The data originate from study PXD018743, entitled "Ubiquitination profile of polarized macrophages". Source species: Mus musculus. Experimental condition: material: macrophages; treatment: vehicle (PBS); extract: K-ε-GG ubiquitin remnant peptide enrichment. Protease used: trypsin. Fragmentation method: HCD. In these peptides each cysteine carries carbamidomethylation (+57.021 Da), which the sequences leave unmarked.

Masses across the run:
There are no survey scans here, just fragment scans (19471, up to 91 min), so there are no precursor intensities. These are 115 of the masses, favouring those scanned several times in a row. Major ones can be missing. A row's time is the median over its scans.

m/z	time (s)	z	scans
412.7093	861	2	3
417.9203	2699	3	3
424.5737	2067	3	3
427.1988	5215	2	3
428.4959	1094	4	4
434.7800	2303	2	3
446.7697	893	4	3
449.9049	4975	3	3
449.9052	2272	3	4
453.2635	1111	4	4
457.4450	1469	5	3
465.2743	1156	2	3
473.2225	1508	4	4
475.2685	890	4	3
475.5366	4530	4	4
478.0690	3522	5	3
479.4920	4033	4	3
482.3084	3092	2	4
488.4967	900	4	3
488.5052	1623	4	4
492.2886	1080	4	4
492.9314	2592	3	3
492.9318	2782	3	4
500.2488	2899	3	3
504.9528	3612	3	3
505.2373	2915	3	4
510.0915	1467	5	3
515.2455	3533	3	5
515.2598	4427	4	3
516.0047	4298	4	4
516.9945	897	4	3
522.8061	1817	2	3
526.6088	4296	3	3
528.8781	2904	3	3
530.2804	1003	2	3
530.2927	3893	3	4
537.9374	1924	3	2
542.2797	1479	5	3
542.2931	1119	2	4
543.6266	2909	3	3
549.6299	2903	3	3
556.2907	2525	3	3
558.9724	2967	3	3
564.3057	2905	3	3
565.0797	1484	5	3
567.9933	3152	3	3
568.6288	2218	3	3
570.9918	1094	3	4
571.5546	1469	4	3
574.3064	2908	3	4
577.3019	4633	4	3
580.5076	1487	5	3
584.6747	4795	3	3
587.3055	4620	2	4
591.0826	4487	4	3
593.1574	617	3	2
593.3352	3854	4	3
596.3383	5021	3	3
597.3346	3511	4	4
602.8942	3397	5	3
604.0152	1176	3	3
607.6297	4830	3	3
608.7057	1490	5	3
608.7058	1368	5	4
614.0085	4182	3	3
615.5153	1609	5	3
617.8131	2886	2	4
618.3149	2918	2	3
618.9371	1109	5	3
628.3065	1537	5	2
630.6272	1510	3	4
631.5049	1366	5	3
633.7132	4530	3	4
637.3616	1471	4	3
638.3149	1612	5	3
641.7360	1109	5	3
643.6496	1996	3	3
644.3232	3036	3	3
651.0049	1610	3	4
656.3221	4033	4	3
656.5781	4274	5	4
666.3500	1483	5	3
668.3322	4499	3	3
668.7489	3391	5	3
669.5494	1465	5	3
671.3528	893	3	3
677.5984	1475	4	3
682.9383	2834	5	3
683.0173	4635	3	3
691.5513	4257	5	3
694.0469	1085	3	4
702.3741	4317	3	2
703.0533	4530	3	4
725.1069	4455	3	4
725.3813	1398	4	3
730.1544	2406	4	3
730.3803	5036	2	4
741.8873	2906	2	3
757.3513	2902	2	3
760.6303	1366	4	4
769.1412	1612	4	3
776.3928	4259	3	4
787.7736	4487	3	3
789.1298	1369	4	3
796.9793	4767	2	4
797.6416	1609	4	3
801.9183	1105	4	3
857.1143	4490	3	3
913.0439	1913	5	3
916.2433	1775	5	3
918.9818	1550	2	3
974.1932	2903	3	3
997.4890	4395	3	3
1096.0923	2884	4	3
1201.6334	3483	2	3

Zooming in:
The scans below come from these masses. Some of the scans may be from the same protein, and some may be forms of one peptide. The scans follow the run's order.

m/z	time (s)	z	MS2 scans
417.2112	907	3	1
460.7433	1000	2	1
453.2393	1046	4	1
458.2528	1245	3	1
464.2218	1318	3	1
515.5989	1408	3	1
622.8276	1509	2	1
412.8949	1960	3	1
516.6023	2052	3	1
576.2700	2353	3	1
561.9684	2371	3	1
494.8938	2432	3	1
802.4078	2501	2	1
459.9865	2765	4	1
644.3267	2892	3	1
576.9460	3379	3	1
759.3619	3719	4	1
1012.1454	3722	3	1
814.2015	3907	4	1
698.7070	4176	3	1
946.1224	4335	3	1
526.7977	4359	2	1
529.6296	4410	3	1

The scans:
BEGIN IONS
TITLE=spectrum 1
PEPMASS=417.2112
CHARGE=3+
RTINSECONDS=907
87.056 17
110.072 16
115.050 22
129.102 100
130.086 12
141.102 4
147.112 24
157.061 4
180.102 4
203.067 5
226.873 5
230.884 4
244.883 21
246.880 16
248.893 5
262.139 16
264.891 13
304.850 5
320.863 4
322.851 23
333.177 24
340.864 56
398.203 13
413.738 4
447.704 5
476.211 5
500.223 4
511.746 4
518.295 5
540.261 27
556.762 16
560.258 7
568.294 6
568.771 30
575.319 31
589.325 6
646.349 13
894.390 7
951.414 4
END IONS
Assigned peaks:
y1+: 147.112
y2+: 262.139
y3+: 333.177
y4+: 575.319
y5+: 646.349
y9++: 568.771
y1-H2O+: 129.102
y1-NH3+: 130.086
y9-NH3++: 560.258
Candidates:
  IKDSCAK(+114.04)ADK: 85%
  IK(+114.04)DSCAKADK: 10%
Too few site-determining ions to place the modification firmly.
From: Sorting nexin-5 (Snx5, Q9D8U8)

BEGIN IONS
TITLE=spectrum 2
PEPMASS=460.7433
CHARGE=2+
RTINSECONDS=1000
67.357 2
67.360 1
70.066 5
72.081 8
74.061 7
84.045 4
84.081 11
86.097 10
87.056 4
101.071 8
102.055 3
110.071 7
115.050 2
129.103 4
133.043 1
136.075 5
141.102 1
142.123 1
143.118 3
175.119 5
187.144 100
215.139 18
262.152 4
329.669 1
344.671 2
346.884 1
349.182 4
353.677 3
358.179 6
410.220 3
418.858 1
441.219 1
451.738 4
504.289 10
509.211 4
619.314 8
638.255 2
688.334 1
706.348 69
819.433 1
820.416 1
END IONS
Assigned peaks:
y1+: 175.119
y2+: 262.152
y3+: 504.289
y4+: 619.314
y5+: 706.348
y5++: 353.677
y6+: 819.433
y6++: 410.220
b2+: 215.139
y5-H2O+: 688.334
y5-H2O++: 344.671
a1+: 74.061
a2+: 187.144
p-H2O++: 451.738
imm L/I: 86.097
Candidates:
  TLSDK(+114.04)SR: 99%
From: Dysbindin (Dtnbp1, Q91WZ8)

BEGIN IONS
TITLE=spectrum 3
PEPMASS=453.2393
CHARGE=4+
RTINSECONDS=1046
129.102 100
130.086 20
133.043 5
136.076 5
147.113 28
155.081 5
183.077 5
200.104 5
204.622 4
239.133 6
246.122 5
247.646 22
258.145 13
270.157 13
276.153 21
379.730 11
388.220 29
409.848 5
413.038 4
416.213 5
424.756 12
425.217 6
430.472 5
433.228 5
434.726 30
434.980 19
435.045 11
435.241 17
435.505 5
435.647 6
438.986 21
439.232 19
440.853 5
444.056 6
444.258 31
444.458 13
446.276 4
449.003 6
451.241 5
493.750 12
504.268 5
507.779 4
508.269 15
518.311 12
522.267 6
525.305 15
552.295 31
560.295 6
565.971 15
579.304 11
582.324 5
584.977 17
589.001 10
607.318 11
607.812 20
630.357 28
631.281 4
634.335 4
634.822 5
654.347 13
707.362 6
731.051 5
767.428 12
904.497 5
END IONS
Assigned peaks:
y1+: 147.113
y4+: 525.305
y5+: 654.347
y6+: 767.428
y7+: 904.497
y9++: 552.295
b3+: 508.269
b4+: 579.304
b5+: 707.362
b8++: 522.267
y1-H2O+: 129.102
y1-NH3+: 130.086
y8-H2O++: 507.779
y10-H2O++: 607.318
y10-NH3++: 607.812
b3-NH3++: 246.122
b10-NH3++: 634.822
imm Y: 136.076
Candidates:
  HK(+114.04)QAQAQHLESYKK: 99%
From: Dysbindin (Dtnbp1, Q91WZ8)

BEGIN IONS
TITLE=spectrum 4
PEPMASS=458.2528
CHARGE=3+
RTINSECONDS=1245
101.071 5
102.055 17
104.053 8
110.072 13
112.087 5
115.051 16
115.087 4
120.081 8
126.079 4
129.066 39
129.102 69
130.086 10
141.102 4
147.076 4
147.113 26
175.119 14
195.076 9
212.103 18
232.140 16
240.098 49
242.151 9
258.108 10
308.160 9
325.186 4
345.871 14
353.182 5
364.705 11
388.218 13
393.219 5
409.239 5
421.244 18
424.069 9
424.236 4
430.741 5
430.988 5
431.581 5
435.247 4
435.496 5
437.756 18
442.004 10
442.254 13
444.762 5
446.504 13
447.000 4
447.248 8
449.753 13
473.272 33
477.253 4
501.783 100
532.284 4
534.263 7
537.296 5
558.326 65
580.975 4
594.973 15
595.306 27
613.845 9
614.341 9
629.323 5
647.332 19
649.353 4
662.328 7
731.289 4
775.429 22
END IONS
Assigned peaks:
y1+: 147.113
y4+: 647.332
y5+: 775.429
y5++: 388.218
y6++: 437.756
y7++: 473.272
y8++: 501.783
y9++: 558.326
b2+: 258.108
y1-H2O+: 129.102
y1-NH3+: 130.086
y4-H2O+: 629.323
y10-NH3++: 613.845
b2-H2O+: 240.098
b3-H2O+: 353.182
a1+: 102.055
GA internal: 129.066
QL internal: 242.151
imm Q: 101.071
y10-NH3++ isotope: 614.341
Candidates:
  EQLGAVKEEK(+114.04)K: 99%
From: Rho GTPase-activating protein 10 (Arhgap10, Q6Y5D8)

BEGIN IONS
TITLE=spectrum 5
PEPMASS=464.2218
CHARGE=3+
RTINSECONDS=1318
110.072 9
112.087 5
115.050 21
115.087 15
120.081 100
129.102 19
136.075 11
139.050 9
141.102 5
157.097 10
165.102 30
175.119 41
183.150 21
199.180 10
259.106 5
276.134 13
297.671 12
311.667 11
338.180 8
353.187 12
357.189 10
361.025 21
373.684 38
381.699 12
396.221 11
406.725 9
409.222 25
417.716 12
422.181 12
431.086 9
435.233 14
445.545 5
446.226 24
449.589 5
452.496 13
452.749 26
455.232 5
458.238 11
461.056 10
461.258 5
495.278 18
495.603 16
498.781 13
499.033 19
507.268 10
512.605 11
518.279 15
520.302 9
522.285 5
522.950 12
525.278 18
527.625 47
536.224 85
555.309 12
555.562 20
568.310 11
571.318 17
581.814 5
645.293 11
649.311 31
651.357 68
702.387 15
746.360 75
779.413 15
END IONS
Assigned peaks:
y1+: 175.119
y3+: 422.181
y4+: 536.224
y5+: 649.311
y6+: 746.360
y6++: 373.684
b2+: 115.050
b3+: 357.189
b6+: 645.293
imm R-NH3: 112.087
Candidates:
  GGK(+114.04)NSSPLNCSR: 99%
From: ETS-related transcription factor Elf-2 (Elf2, Q9JHC9)

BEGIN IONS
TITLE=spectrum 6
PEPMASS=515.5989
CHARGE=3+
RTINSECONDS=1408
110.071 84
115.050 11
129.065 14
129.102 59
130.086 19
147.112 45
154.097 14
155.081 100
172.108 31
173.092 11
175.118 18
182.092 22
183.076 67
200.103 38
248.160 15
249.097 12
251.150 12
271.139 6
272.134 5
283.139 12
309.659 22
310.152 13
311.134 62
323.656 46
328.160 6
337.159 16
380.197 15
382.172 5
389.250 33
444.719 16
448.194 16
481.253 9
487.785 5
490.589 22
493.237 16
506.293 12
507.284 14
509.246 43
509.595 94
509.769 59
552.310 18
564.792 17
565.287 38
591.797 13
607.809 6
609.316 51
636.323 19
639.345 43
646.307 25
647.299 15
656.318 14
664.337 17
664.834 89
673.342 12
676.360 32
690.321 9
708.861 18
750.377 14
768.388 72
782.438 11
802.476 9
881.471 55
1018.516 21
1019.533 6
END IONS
Assigned peaks:
y1+: 147.112
y2+: 389.250
y3+: 552.310
y4+: 639.345
y5+: 768.388
y6+: 881.471
y7++: 509.769
y9++: 609.316
y10++: 673.342
y11++: 708.861
b2+: 200.103
b3+: 328.160
y1-H2O+: 129.102
y1-NH3+: 130.086
y5-H2O+: 750.377
y8-H2O++: 564.792
y8-NH3++: 565.287
y10-H2O++: 664.337
y10-NH3++: 664.834
b2-H2O+: 182.092
b2-NH3+: 183.076
b3-H2O+: 310.152
b3-NH3+: 311.134
b4-NH3+: 382.172
b5-H2O+: 509.246
b6-H2O+: 646.307
b6-H2O++: 323.656
b7-H2O++: 380.197
b8-H2O++: 444.719
a2+: 172.108
p-H2O+++: 509.595
HL internal: 251.150
AQA internal: 271.139
AQH internal: 337.159
SYK(+114.04) internal: 493.237
imm H: 110.071
Candidates:
  QAQAQHLESYK(+114.04)K: 99%
From: Dysbindin (Dtnbp1, Q91WZ8)

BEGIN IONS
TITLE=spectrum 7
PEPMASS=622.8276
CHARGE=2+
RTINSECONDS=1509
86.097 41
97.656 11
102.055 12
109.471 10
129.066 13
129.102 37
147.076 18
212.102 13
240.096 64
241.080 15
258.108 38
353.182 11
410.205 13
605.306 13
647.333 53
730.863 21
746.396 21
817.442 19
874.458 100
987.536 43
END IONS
Assigned peaks:
y4+: 647.333
y5+: 746.396
y6+: 817.442
y7+: 874.458
y8+: 987.536
b2+: 258.108
y1-H2O+: 129.102
b2-H2O+: 240.096
b2-NH3+: 241.080
b3-H2O+: 353.182
b4-H2O+: 410.205
a1+: 102.055
GA internal: 129.066
imm L/I: 86.097
Candidates:
  EQLGAVK(+114.04)EEK: 98%
From: Rho GTPase-activating protein 10 (Arhgap10, Q6Y5D8)

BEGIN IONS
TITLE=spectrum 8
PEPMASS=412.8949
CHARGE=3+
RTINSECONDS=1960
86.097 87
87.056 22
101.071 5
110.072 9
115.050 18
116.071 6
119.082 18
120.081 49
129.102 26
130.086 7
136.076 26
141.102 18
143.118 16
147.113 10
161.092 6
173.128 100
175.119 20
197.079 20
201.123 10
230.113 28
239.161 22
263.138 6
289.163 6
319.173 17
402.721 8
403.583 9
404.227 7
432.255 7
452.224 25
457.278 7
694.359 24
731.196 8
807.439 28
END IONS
Assigned peaks:
y1+: 175.119
y2+: 289.163
y3+: 452.224
y4+: 694.359
y5+: 807.439
y5++: 404.227
b2+: 201.123
a2+: 173.128
TQ internal: 230.113
imm L/I: 86.097
imm N: 87.056
imm Q: 101.071
imm Y: 136.076
Candidates:
  SITQIK(+114.04)YNR: 99%
From: Eukaryotic translation initiation factor 3 subunit I (Eif3i, Q9QZD9)

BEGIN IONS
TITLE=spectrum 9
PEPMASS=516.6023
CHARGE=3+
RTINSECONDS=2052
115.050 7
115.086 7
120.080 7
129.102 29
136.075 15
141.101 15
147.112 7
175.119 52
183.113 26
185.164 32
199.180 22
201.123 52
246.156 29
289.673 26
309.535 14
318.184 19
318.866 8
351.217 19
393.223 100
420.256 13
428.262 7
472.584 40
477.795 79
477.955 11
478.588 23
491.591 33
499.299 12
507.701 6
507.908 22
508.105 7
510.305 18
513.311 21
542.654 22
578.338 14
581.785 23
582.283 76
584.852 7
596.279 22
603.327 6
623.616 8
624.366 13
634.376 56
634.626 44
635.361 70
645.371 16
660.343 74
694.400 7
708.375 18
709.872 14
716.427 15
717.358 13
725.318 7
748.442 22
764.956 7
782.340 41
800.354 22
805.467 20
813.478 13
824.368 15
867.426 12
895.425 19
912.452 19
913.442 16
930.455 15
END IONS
Assigned peaks:
y1+: 175.119
y2+: 246.156
y3+: 393.223
y4+: 635.361
y4++: 318.184
y5+: 748.442
y6+: 805.467
y10++: 660.343
y11++: 709.872
b7+: 800.354
b8+: 913.442
b5-H2O+: 596.279
b6-H2O+: 725.318
b7-H2O+: 782.340
b8-H2O+: 895.425
a2+: 201.123
imm F: 120.080
Candidates:
  EVDRNEGLK(+114.04)FAR: 99%
From: Ras-related protein Rab-18 (Rab18, P35293)

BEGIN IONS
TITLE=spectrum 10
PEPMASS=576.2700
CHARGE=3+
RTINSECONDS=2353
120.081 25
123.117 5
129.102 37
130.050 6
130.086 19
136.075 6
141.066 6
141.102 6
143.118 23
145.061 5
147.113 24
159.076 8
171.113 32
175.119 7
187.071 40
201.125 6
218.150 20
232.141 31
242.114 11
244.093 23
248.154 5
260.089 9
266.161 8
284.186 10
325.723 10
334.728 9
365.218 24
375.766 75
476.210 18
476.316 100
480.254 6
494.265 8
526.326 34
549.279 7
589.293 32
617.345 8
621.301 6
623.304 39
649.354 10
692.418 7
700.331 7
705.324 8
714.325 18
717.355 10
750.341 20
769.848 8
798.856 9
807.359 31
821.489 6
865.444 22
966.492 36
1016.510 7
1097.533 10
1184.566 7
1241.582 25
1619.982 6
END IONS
Assigned peaks:
y1+: 147.113
y2+: 218.150
y3+: 365.218
y4+: 494.265
y5+: 623.304
y6+: 865.444
y7+: 966.492
y8+: 1097.533
y9+: 1184.566
y10+: 1241.582
y10++: 621.301
y12++: 714.325
y14++: 807.359
b2+: 171.113
y1-H2O+: 129.102
y1-NH3+: 130.086
y2-NH3+: 201.125
y12-H2O++: 705.324
y13-H2O++: 769.848
y14-NH3++: 798.856
a2+: 143.118
GS internal: 145.061
GE-CO internal: 159.076
GE internal: 187.071
GEG internal: 244.093
imm F: 120.081
Candidates:
  LGEGEGSMTK(+114.04)EEFAK: 99%
From: Sorting nexin-5 (Snx5, Q9D8U8)

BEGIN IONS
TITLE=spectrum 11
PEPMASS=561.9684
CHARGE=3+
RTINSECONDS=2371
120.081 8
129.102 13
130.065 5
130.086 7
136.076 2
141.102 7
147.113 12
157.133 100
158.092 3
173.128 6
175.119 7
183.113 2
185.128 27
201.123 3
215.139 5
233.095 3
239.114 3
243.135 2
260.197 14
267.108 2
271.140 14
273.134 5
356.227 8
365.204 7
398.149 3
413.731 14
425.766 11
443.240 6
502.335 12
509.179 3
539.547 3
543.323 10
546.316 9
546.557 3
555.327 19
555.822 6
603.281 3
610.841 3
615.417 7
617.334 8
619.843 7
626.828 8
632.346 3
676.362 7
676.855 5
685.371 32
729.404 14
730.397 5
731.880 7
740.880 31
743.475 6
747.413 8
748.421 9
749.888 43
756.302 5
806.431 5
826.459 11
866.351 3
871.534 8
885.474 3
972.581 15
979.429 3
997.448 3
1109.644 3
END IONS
Assigned peaks:
y1+: 147.113
y2+: 260.197
y3+: 502.335
y4+: 615.417
y5+: 743.475
y6+: 871.534
y7+: 972.581
y8+: 1109.644
y8++: 555.327
y9++: 619.843
y10++: 685.371
y11++: 749.888
y12++: 806.431
b2+: 185.128
y1-H2O+: 129.102
y1-NH3+: 130.086
y8-H2O++: 546.316
y9-H2O++: 610.841
y10-H2O++: 676.362
y10-NH3++: 676.855
y11-H2O++: 740.880
a2+: 157.133
LE-CO internal: 215.139
HT internal: 239.114
LE internal: 243.135
EH internal: 267.108
LK(+114.04) internal: 356.227
MEH internal: 398.149
Candidates:
  ALEMEHTQQLK(+114.04)LK selected as M+1: 99%
From: Dysbindin (Dtnbp1, Q91WZ8)

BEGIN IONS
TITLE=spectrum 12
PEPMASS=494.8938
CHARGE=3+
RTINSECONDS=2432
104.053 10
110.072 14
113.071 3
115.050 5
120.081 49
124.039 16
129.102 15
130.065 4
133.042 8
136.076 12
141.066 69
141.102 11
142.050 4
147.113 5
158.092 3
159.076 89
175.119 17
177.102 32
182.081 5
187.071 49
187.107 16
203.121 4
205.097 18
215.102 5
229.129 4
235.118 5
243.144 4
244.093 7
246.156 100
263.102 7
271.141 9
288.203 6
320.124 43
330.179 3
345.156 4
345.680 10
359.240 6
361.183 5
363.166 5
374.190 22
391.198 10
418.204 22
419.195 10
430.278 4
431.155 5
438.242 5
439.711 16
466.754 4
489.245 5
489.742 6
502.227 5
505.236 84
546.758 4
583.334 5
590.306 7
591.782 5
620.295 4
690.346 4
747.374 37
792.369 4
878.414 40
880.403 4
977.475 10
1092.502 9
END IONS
Assigned peaks:
y1+: 175.119
y2+: 246.156
y3+: 361.183
y4+: 418.204
y5+: 505.236
y6+: 747.374
y6++: 374.190
y7+: 878.414
y7++: 439.711
y8+: 977.475
y8++: 489.245
y9+: 1092.502
y9++: 546.758
y10++: 620.295
b2+: 187.071
b3+: 244.093
y1-NH3+: 158.092
y2-NH3+: 229.129
a2+: 159.076
GF-CO internal: 177.102
DV-CO internal: 187.107
GF internal: 205.097
DV internal: 215.102
FD internal: 263.102
GFD internal: 320.124
K(+114.04)S internal: 330.179
GFDV internal: 419.195
K(+114.04)SGD internal: 502.227
imm M: 104.053
imm F: 120.081
y8++ isotope: 489.742
Candidates:
  GEGFDVMK(+114.04)SGDAR: 99%
From: Developmentally-regulated GTP-binding protein 2 (Drg2, Q9QXB9)

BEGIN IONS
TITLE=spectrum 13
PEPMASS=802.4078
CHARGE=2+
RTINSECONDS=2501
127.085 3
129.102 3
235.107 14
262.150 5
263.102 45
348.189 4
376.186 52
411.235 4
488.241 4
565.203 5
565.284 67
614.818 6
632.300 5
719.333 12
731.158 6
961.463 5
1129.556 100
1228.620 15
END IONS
Assigned peaks:
y2+: 262.150
y4+: 488.241
y6+: 632.300
y7+: 719.333
y8+: 961.463
y10+: 1129.556
y10++: 565.284
y11+: 1228.620
y11++: 614.818
b2+: 263.102
b3+: 376.186
a2+: 235.107
a3+: 348.189
PAK(+114.04) internal: 411.235
Candidates:
  DFIVPAK(+114.04)SGSPESR: 99%
From: Rho GTPase-activating protein 10 (Arhgap10, Q6Y5D8)

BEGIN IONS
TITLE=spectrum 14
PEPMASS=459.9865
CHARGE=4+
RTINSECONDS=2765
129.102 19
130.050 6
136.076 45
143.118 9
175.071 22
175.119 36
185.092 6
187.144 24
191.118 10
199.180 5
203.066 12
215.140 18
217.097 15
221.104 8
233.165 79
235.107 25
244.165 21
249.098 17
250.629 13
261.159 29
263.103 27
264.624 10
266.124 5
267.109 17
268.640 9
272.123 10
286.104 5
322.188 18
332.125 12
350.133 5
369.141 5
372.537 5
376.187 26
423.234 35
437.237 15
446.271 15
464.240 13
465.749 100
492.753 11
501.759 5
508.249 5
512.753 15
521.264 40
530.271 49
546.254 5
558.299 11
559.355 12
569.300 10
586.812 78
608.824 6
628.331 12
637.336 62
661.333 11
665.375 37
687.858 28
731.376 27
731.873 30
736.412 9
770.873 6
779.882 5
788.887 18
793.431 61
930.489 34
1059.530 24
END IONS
Assigned peaks:
y1+: 175.119
y2+: 322.188
y3+: 423.234
y4+: 665.375
y5+: 793.431
y6+: 930.489
y6++: 465.749
y7+: 1059.530
y7++: 530.271
y8++: 586.812
y9++: 637.336
y10++: 687.858
y11++: 731.376
y12++: 788.887
b2+: 261.159
b3+: 376.187
y7-H2O++: 521.264
y9-H2O++: 628.331
y12-H2O++: 779.882
b5-H2O+: 546.254
a2+: 233.165
DS-CO internal: 175.071
TL-CO internal: 187.144
DS internal: 203.066
TL internal: 215.140
FD-CO internal: 235.107
EH-H2O internal: 249.098
FD internal: 263.103
HQ internal: 266.124
EH internal: 267.109
FDS-H2O internal: 332.125
FDS internal: 350.133
LEHQ internal: 508.249
y11++ isotope: 731.873
Candidates:
  LFDSTTLEHQK(+114.04)TFR: 99%
From: Eukaryotic translation initiation factor 3 subunit I (Eif3i, Q9QZD9)

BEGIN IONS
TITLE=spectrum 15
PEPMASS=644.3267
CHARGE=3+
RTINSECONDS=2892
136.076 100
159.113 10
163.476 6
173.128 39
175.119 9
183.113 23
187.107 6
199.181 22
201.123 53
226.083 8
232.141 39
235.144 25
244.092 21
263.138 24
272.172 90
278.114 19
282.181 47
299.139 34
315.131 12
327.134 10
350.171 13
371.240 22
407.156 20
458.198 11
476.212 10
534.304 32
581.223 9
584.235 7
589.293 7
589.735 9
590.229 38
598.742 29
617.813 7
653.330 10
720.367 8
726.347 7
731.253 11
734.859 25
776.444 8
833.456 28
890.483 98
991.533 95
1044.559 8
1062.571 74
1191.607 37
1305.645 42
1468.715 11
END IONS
Assigned peaks:
y1+: 175.119
y2+: 272.172
y3+: 371.240
y4+: 534.304
y5+: 776.444
y6+: 833.456
y7+: 890.483
y8+: 991.533
y9+: 1062.571
y10+: 1191.607
y11+: 1305.645
y11++: 653.330
y12+: 1468.715
y12++: 734.859
b2+: 201.123
y9-H2O+: 1044.559
y12-NH3++: 726.347
b2-H2O+: 183.113
b3-H2O+: 282.181
a2+: 173.128
SV-CO internal: 159.113
SV internal: 187.107
NE-H2O internal: 226.083
VY-CO internal: 235.144
NE internal: 244.092
VY internal: 263.138
YN internal: 278.114
YY-CO internal: 299.139
NEA internal: 315.131
YY internal: 327.134
SVY internal: 350.171
YNE internal: 407.156
imm Y: 136.076
Candidates:
  ISVYYNEATGGK(+114.04)YVPR: 99%
From: Tubulin beta-5 chain (Tubb5, P99024)

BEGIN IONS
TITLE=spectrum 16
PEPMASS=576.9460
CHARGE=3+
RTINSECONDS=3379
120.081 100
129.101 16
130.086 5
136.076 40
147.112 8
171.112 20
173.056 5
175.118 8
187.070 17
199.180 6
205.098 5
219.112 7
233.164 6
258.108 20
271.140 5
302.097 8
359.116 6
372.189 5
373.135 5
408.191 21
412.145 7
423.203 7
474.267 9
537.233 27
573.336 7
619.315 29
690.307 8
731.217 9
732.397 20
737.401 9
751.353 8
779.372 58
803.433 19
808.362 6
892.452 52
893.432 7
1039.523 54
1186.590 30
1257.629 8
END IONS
Assigned peaks:
y1+: 147.112
y3+: 408.191
y4+: 537.233
y5+: 779.372
y6+: 892.452
y7+: 1039.523
y8+: 1186.590
y9+: 1257.629
b2+: 171.112
b7+: 690.307
y1-H2O+: 129.101
y1-NH3+: 130.086
GD internal: 173.056
GE internal: 187.070
AF internal: 219.112
GEA internal: 258.108
DGE internal: 302.097
GDGE internal: 359.116
K(+114.04)E internal: 372.189
DGEA internal: 373.135
imm F: 120.081
Candidates:
  LGDGEAFFLK(+114.04)ECTK: 99%
From: Rho GTPase-activating protein 10 (Arhgap10, Q6Y5D8)

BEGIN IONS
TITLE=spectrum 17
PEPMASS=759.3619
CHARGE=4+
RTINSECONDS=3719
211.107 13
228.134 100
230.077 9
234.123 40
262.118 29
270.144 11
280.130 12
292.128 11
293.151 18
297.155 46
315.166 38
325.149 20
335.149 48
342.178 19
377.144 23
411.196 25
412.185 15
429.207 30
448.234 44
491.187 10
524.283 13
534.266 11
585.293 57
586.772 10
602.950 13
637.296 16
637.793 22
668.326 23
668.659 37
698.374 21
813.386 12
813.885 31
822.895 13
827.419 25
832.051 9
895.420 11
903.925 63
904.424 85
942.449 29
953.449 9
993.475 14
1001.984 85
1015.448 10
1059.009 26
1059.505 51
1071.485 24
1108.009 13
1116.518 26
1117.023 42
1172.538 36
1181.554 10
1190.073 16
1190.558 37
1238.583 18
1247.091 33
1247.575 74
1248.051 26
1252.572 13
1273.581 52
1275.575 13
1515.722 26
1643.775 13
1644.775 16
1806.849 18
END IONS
Assigned peaks:
y2+: 335.149
y3+: 448.234
y4+: 585.293
y4++: 293.151
y5+: 698.374
y6+: 827.419
y7+: 942.449
y8+: 1071.485
y9+: 1172.538
y9++: 586.772
y10+: 1273.581
y10++: 637.296
y11+: 1515.722
y12+: 1643.775
y13+: 1806.849
y13++: 903.925
y13+++: 602.950
y14++: 953.449
y15++: 1001.984
y15+++: 668.326
y16++: 1059.009
y17++: 1116.518
y19++: 1247.091
b2+: 228.134
b3+: 342.178
b4+: 429.207
y12-H2O++: 813.386
y12-NH3++: 813.885
y13-NH3++: 895.420
y15-NH3++: 993.475
y17-NH3++: 1108.009
y18-NH3++: 1181.554
b2-NH3+: 211.107
b3-NH3+: 325.149
b4-H2O+: 411.196
b4-NH3+: 412.185
b5-H2O+: 524.283
b9-NH3+: 1015.448
DN internal: 230.077
NF-CO internal: 234.123
NF internal: 262.118
YQ internal: 292.128
INS-H2O internal: 297.155
INS internal: 315.166
NFD internal: 377.144
NFDN internal: 491.187
YQK(+114.04) internal: 534.266
y10++ isotope: 637.793
y15+++ isotope: 668.659
y13++ isotope: 904.424
y16++ isotope: 1059.505
y17++ isotope: 1117.023
y12+ isotope: 1644.775
Candidates:
  NINSINFDNPVYQK(+114.04)TTEDELHICR: 99%
From: Low-density lipoprotein receptor (Ldlr, P35951)

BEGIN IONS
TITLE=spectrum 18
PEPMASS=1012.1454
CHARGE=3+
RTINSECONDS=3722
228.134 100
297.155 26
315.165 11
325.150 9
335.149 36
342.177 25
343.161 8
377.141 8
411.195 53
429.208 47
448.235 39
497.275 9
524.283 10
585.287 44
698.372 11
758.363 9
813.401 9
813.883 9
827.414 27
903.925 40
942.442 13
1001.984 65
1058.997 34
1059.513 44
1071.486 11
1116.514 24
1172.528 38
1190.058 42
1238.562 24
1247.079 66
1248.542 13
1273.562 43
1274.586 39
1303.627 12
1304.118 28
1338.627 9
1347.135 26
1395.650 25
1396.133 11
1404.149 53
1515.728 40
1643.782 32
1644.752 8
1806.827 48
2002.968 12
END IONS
The same neutral mass as scan 17, at another charge and at about the same time. The peaks in common include scan 17's y11+, y12+, y13+, y13++, y15++, y16++, y17++ and y19++.
Assigned peaks:
y2+: 335.149
y3+: 448.235
y4+: 585.287
y5+: 698.372
y6+: 827.414
y7+: 942.442
y8+: 1071.486
y9+: 1172.528
y10+: 1273.562
y11+: 1515.728
y11++: 758.363
y12+: 1643.782
y13+: 1806.827
y13++: 903.925
y15+: 2002.968
y15++: 1001.984
y16++: 1058.997
y17++: 1116.514
y18++: 1190.058
y19++: 1247.079
y20++: 1303.627
y21++: 1347.135
y22++: 1404.149
b2+: 228.134
b3+: 342.177
b4+: 429.208
y12-H2O++: 813.401
y12-NH3++: 813.883
y19-NH3++: 1238.562
y21-NH3++: 1338.627
y22-NH3++: 1395.650
b3-NH3+: 325.150
b4-H2O+: 411.195
b5-H2O+: 524.283
INS-H2O internal: 297.155
INS internal: 315.165
NFD internal: 377.141
y20++ isotope: 1304.118
Candidates:
  NINSINFDNPVYQK(+114.04)TTEDELHICR: 99%
From: Low-density lipoprotein receptor (Ldlr, P35951)

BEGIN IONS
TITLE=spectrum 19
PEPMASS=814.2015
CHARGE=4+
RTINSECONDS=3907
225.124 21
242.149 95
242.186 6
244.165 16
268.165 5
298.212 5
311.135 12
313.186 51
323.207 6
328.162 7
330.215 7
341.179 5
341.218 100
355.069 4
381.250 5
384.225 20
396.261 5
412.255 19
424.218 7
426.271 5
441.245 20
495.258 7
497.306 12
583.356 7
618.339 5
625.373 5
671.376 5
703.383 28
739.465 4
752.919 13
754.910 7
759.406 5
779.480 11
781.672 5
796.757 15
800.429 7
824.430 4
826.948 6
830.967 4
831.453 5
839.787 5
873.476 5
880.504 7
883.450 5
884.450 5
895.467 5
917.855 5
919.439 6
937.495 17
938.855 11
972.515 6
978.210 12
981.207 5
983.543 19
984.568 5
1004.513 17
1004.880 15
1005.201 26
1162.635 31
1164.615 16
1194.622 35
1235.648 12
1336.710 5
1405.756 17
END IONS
Assigned peaks:
y2+: 244.165
y3+: 341.218
y4+: 412.255
y8+: 800.429
y9+: 937.495
y11+: 1164.615
y12+: 1235.648
y12++: 618.339
y14+: 1405.756
y14++: 703.383
y15++: 752.919
y17++: 883.450
y20++: 1004.513
y24++: 1194.622
y24+++: 796.757
y29+++: 981.207
y30+++: 1004.880
b2+: 242.149
b3+: 313.186
b4+: 441.245
b6+: 625.373
b26++: 1336.710
y3-H2O+: 323.207
y24-CH4SO++: 1162.635
b2-NH3+: 225.124
b4-NH3+: 424.218
LK internal: 242.186
PGL internal: 268.165
LAL internal: 298.212
QAQ internal: 328.162
PGLI internal: 381.250
AQLA internal: 384.225
LKPG internal: 396.261
QLAL internal: 426.271
Candidates:
  IQAQLALKPGLIGNANM(+15.99)VGLANLHAM(+15.99)GIAPPK: 99%
From: U4/U6 small nuclear ribonucleoprotein Prp3 (Prpf3, Q922U1)

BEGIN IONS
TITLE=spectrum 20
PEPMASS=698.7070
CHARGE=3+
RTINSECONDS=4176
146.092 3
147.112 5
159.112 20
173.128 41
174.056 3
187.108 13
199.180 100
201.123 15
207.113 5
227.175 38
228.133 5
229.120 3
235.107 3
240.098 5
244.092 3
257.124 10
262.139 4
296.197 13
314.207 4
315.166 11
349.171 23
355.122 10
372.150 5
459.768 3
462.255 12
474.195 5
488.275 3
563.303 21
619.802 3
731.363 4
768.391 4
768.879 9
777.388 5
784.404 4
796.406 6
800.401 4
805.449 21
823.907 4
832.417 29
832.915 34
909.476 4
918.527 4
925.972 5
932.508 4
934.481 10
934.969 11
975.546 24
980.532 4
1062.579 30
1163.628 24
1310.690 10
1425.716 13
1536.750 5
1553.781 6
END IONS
Assigned peaks:
y1+: 147.112
y2+: 262.139
y3+: 349.171
y4+: 462.255
y5+: 563.303
y6+: 805.449
y7+: 918.527
y7++: 459.768
y8+: 975.546
y8++: 488.275
y9+: 1062.579
y10+: 1163.628
y11+: 1310.690
y12+: 1425.716
y13+: 1553.781
y13++: 777.388
y16++: 934.481
b2+: 227.175
b3+: 314.207
y13-NH3+: 1536.750
y13-H2O++: 768.391
y13-NH3++: 768.879
y14-H2O++: 832.417
y14-NH3++: 832.915
b3-H2O+: 296.197
a2+: 199.180
SV-CO internal: 159.112
LS-CO internal: 173.128
SV internal: 187.108
LS internal: 201.123
VQ internal: 228.133
QD internal: 244.092
QQ internal: 257.124
SVQ internal: 315.166
QQD internal: 372.150
Candidates:
  LLSVQQDFTSGLK(+114.04)TLSDK: 99%
From: Dysbindin (Dtnbp1, Q91WZ8)

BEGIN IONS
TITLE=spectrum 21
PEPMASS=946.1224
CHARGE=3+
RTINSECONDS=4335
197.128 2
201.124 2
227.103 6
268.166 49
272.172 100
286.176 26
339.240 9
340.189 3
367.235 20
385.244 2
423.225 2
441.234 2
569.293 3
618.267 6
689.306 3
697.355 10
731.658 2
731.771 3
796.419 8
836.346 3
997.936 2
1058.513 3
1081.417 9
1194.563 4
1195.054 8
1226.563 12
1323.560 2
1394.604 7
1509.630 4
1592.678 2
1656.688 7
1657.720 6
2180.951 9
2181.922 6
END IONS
Assigned peaks:
y2+: 272.172
y5+: 618.267
y6+: 689.306
y7+: 836.346
y9+: 1081.417
y10+: 1323.560
y11+: 1394.604
y12+: 1509.630
y13+: 1656.688
y20++: 1226.563
b3+: 286.176
b4+: 385.244
y16-NH3++: 997.936
y20-CH4SO++: 1194.563
b3-H2O+: 268.166
b4-H2O+: 367.235
VP internal: 197.128
TV internal: 201.124
PE internal: 227.103
PEL internal: 340.189
PELT internal: 441.234
PELTQ internal: 569.293
PELTQQ internal: 697.355
Candidates:
  ALTVPELTQQVFDAK(+114.04)NMM(+15.99)AACDPR: 80%
  ALTVPELTQQVFDAK(+114.04)NM(+15.99)MAACDPR: 5%
Too few site-determining ions to place the modification firmly.
From: Tubulin beta-5 chain (Tubb5, P99024)

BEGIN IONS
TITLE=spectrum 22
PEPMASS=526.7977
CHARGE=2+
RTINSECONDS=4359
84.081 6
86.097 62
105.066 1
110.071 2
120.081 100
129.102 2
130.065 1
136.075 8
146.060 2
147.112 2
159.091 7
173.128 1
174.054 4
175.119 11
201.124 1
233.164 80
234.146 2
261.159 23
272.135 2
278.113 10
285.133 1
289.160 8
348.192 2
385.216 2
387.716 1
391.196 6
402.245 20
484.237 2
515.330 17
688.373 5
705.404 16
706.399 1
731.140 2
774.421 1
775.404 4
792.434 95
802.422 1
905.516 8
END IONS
Assigned peaks: nothing assigned
Candidates: no reliable match

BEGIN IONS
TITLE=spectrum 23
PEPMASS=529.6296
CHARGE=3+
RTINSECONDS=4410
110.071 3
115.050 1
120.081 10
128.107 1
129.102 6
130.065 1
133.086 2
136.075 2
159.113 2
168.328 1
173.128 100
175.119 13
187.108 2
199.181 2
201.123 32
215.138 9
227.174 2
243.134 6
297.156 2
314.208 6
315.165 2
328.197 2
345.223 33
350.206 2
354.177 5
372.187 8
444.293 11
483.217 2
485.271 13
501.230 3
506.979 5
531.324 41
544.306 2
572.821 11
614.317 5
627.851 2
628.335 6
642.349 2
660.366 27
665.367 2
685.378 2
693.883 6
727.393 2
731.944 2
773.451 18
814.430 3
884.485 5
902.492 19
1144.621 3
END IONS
Assigned peaks:
y1+: 175.119
y3+: 345.223
y4+: 444.293
y5+: 531.324
y6+: 660.366
y7+: 773.451
y8+: 902.492
y9+: 1144.621
y9++: 572.821
y11++: 693.883
b2+: 201.123
b3+: 314.208
b6+: 814.430
y3-NH3+: 328.197
y8-H2O+: 884.485
y10-H2O++: 628.335
a2+: 173.128
SV-CO internal: 159.113
SV internal: 187.108
LL-CO internal: 199.181
LE-CO internal: 215.138
LL internal: 227.174
LE internal: 243.134
EK(+114.04)-H2O internal: 354.177
EK(+114.04) internal: 372.187
EK(+114.04)E-H2O internal: 483.217
LEK(+114.04) internal: 485.271
EK(+114.04)E internal: 501.230
LEK(+114.04)E internal: 614.317
Candidates:
  SLLEK(+114.04)ELESVGIR: 99%
From: Developmentally-regulated GTP-binding protein 2 (Drg2, Q9QXB9)

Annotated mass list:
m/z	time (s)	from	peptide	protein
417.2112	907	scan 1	IKDSCAK(+114.04)ADK (site uncertain)	Snx5
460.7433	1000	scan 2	TLSDK(+114.04)SR	Dtnbp1
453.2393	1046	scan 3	HK(+114.04)QAQAQHLESYKK	Dtnbp1
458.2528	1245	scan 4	EQLGAVKEEK(+114.04)K	Arhgap10
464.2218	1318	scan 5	GGK(+114.04)NSSPLNCSR	Elf2
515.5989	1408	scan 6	QAQAQHLESYK(+114.04)K	Dtnbp1
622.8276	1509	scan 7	EQLGAVK(+114.04)EEK	Arhgap10
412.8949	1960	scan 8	SITQIK(+114.04)YNR	Eif3i
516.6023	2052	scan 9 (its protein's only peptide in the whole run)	EVDRNEGLK(+114.04)FAR	Rab18 (rests on one peptide)
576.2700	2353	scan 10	LGEGEGSMTK(+114.04)EEFAK	Snx5
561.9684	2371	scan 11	ALEMEHTQQLK(+114.04)LK selected as M+1	Dtnbp1
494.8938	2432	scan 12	GEGFDVMK(+114.04)SGDAR	Drg2
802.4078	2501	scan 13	DFIVPAK(+114.04)SGSPESR	Arhgap10
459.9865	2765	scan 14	LFDSTTLEHQK(+114.04)TFR	Eif3i
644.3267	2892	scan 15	ISVYYNEATGGK(+114.04)YVPR	Tubb5
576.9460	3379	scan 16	LGDGEAFFLK(+114.04)ECTK	Arhgap10
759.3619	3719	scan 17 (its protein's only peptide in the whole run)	NINSINFDNPVYQK(+114.04)TTEDELHICR	Ldlr (rests on one peptide)
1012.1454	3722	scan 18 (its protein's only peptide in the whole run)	NINSINFDNPVYQK(+114.04)TTEDELHICR	Ldlr (rests on one peptide)
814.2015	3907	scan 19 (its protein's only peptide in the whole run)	IQAQLALKPGLIGNANM(+15.99)VGLANLHAM(+15.99)GIAPPK	Prpf3 (rests on one peptide)
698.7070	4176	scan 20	LLSVQQDFTSGLK(+114.04)TLSDK	Dtnbp1
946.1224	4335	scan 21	ALTVPELTQQVFDAK(+114.04)NMM(+15.99)AACDPR (site uncertain)	Tubb5
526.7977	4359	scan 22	unlabelled	-
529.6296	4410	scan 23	SLLEK(+114.04)ELESVGIR	Drg2

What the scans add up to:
- Scans 1 and 10: 2 peptides of Sorting nexin-5 (Snx5, Q9D8U8). These scans cover residues 109-123 and 223-232 of its 404 residues.
- Scans 2, 3, 6, 11 and 20: 5 peptides of Dysbindin (Dtnbp1, Q91WZ8). These scans cover residues 9-28, 147-160 and 181-193 of its 352 residues.
- Scans 4, 7, 13 and 16: 4 peptides of Rho GTPase-activating protein 10 (Arhgap10, Q6Y5D8). These scans cover residues 122-132, 313-326 and 478-491 of its 786 residues.
- Scans 8 and 14: 2 peptides of Eukaryotic translation initiation factor 3 subunit I (Eif3i, Q9QZD9). These scans cover residues 12-20 and 214-227 of its 325 residues.
- Scans 12 and 23: 2 peptides of Developmentally-regulated GTP-binding protein 2 (Drg2, Q9QXB9). These scans cover residues 52-64 and 157-169 of its 364 residues.
- Scans 15 and 21: 2 peptides of Tubulin beta-5 chain (Tubb5, P99024). These scans cover residues 47-62 and 283-306 of its 444 residues.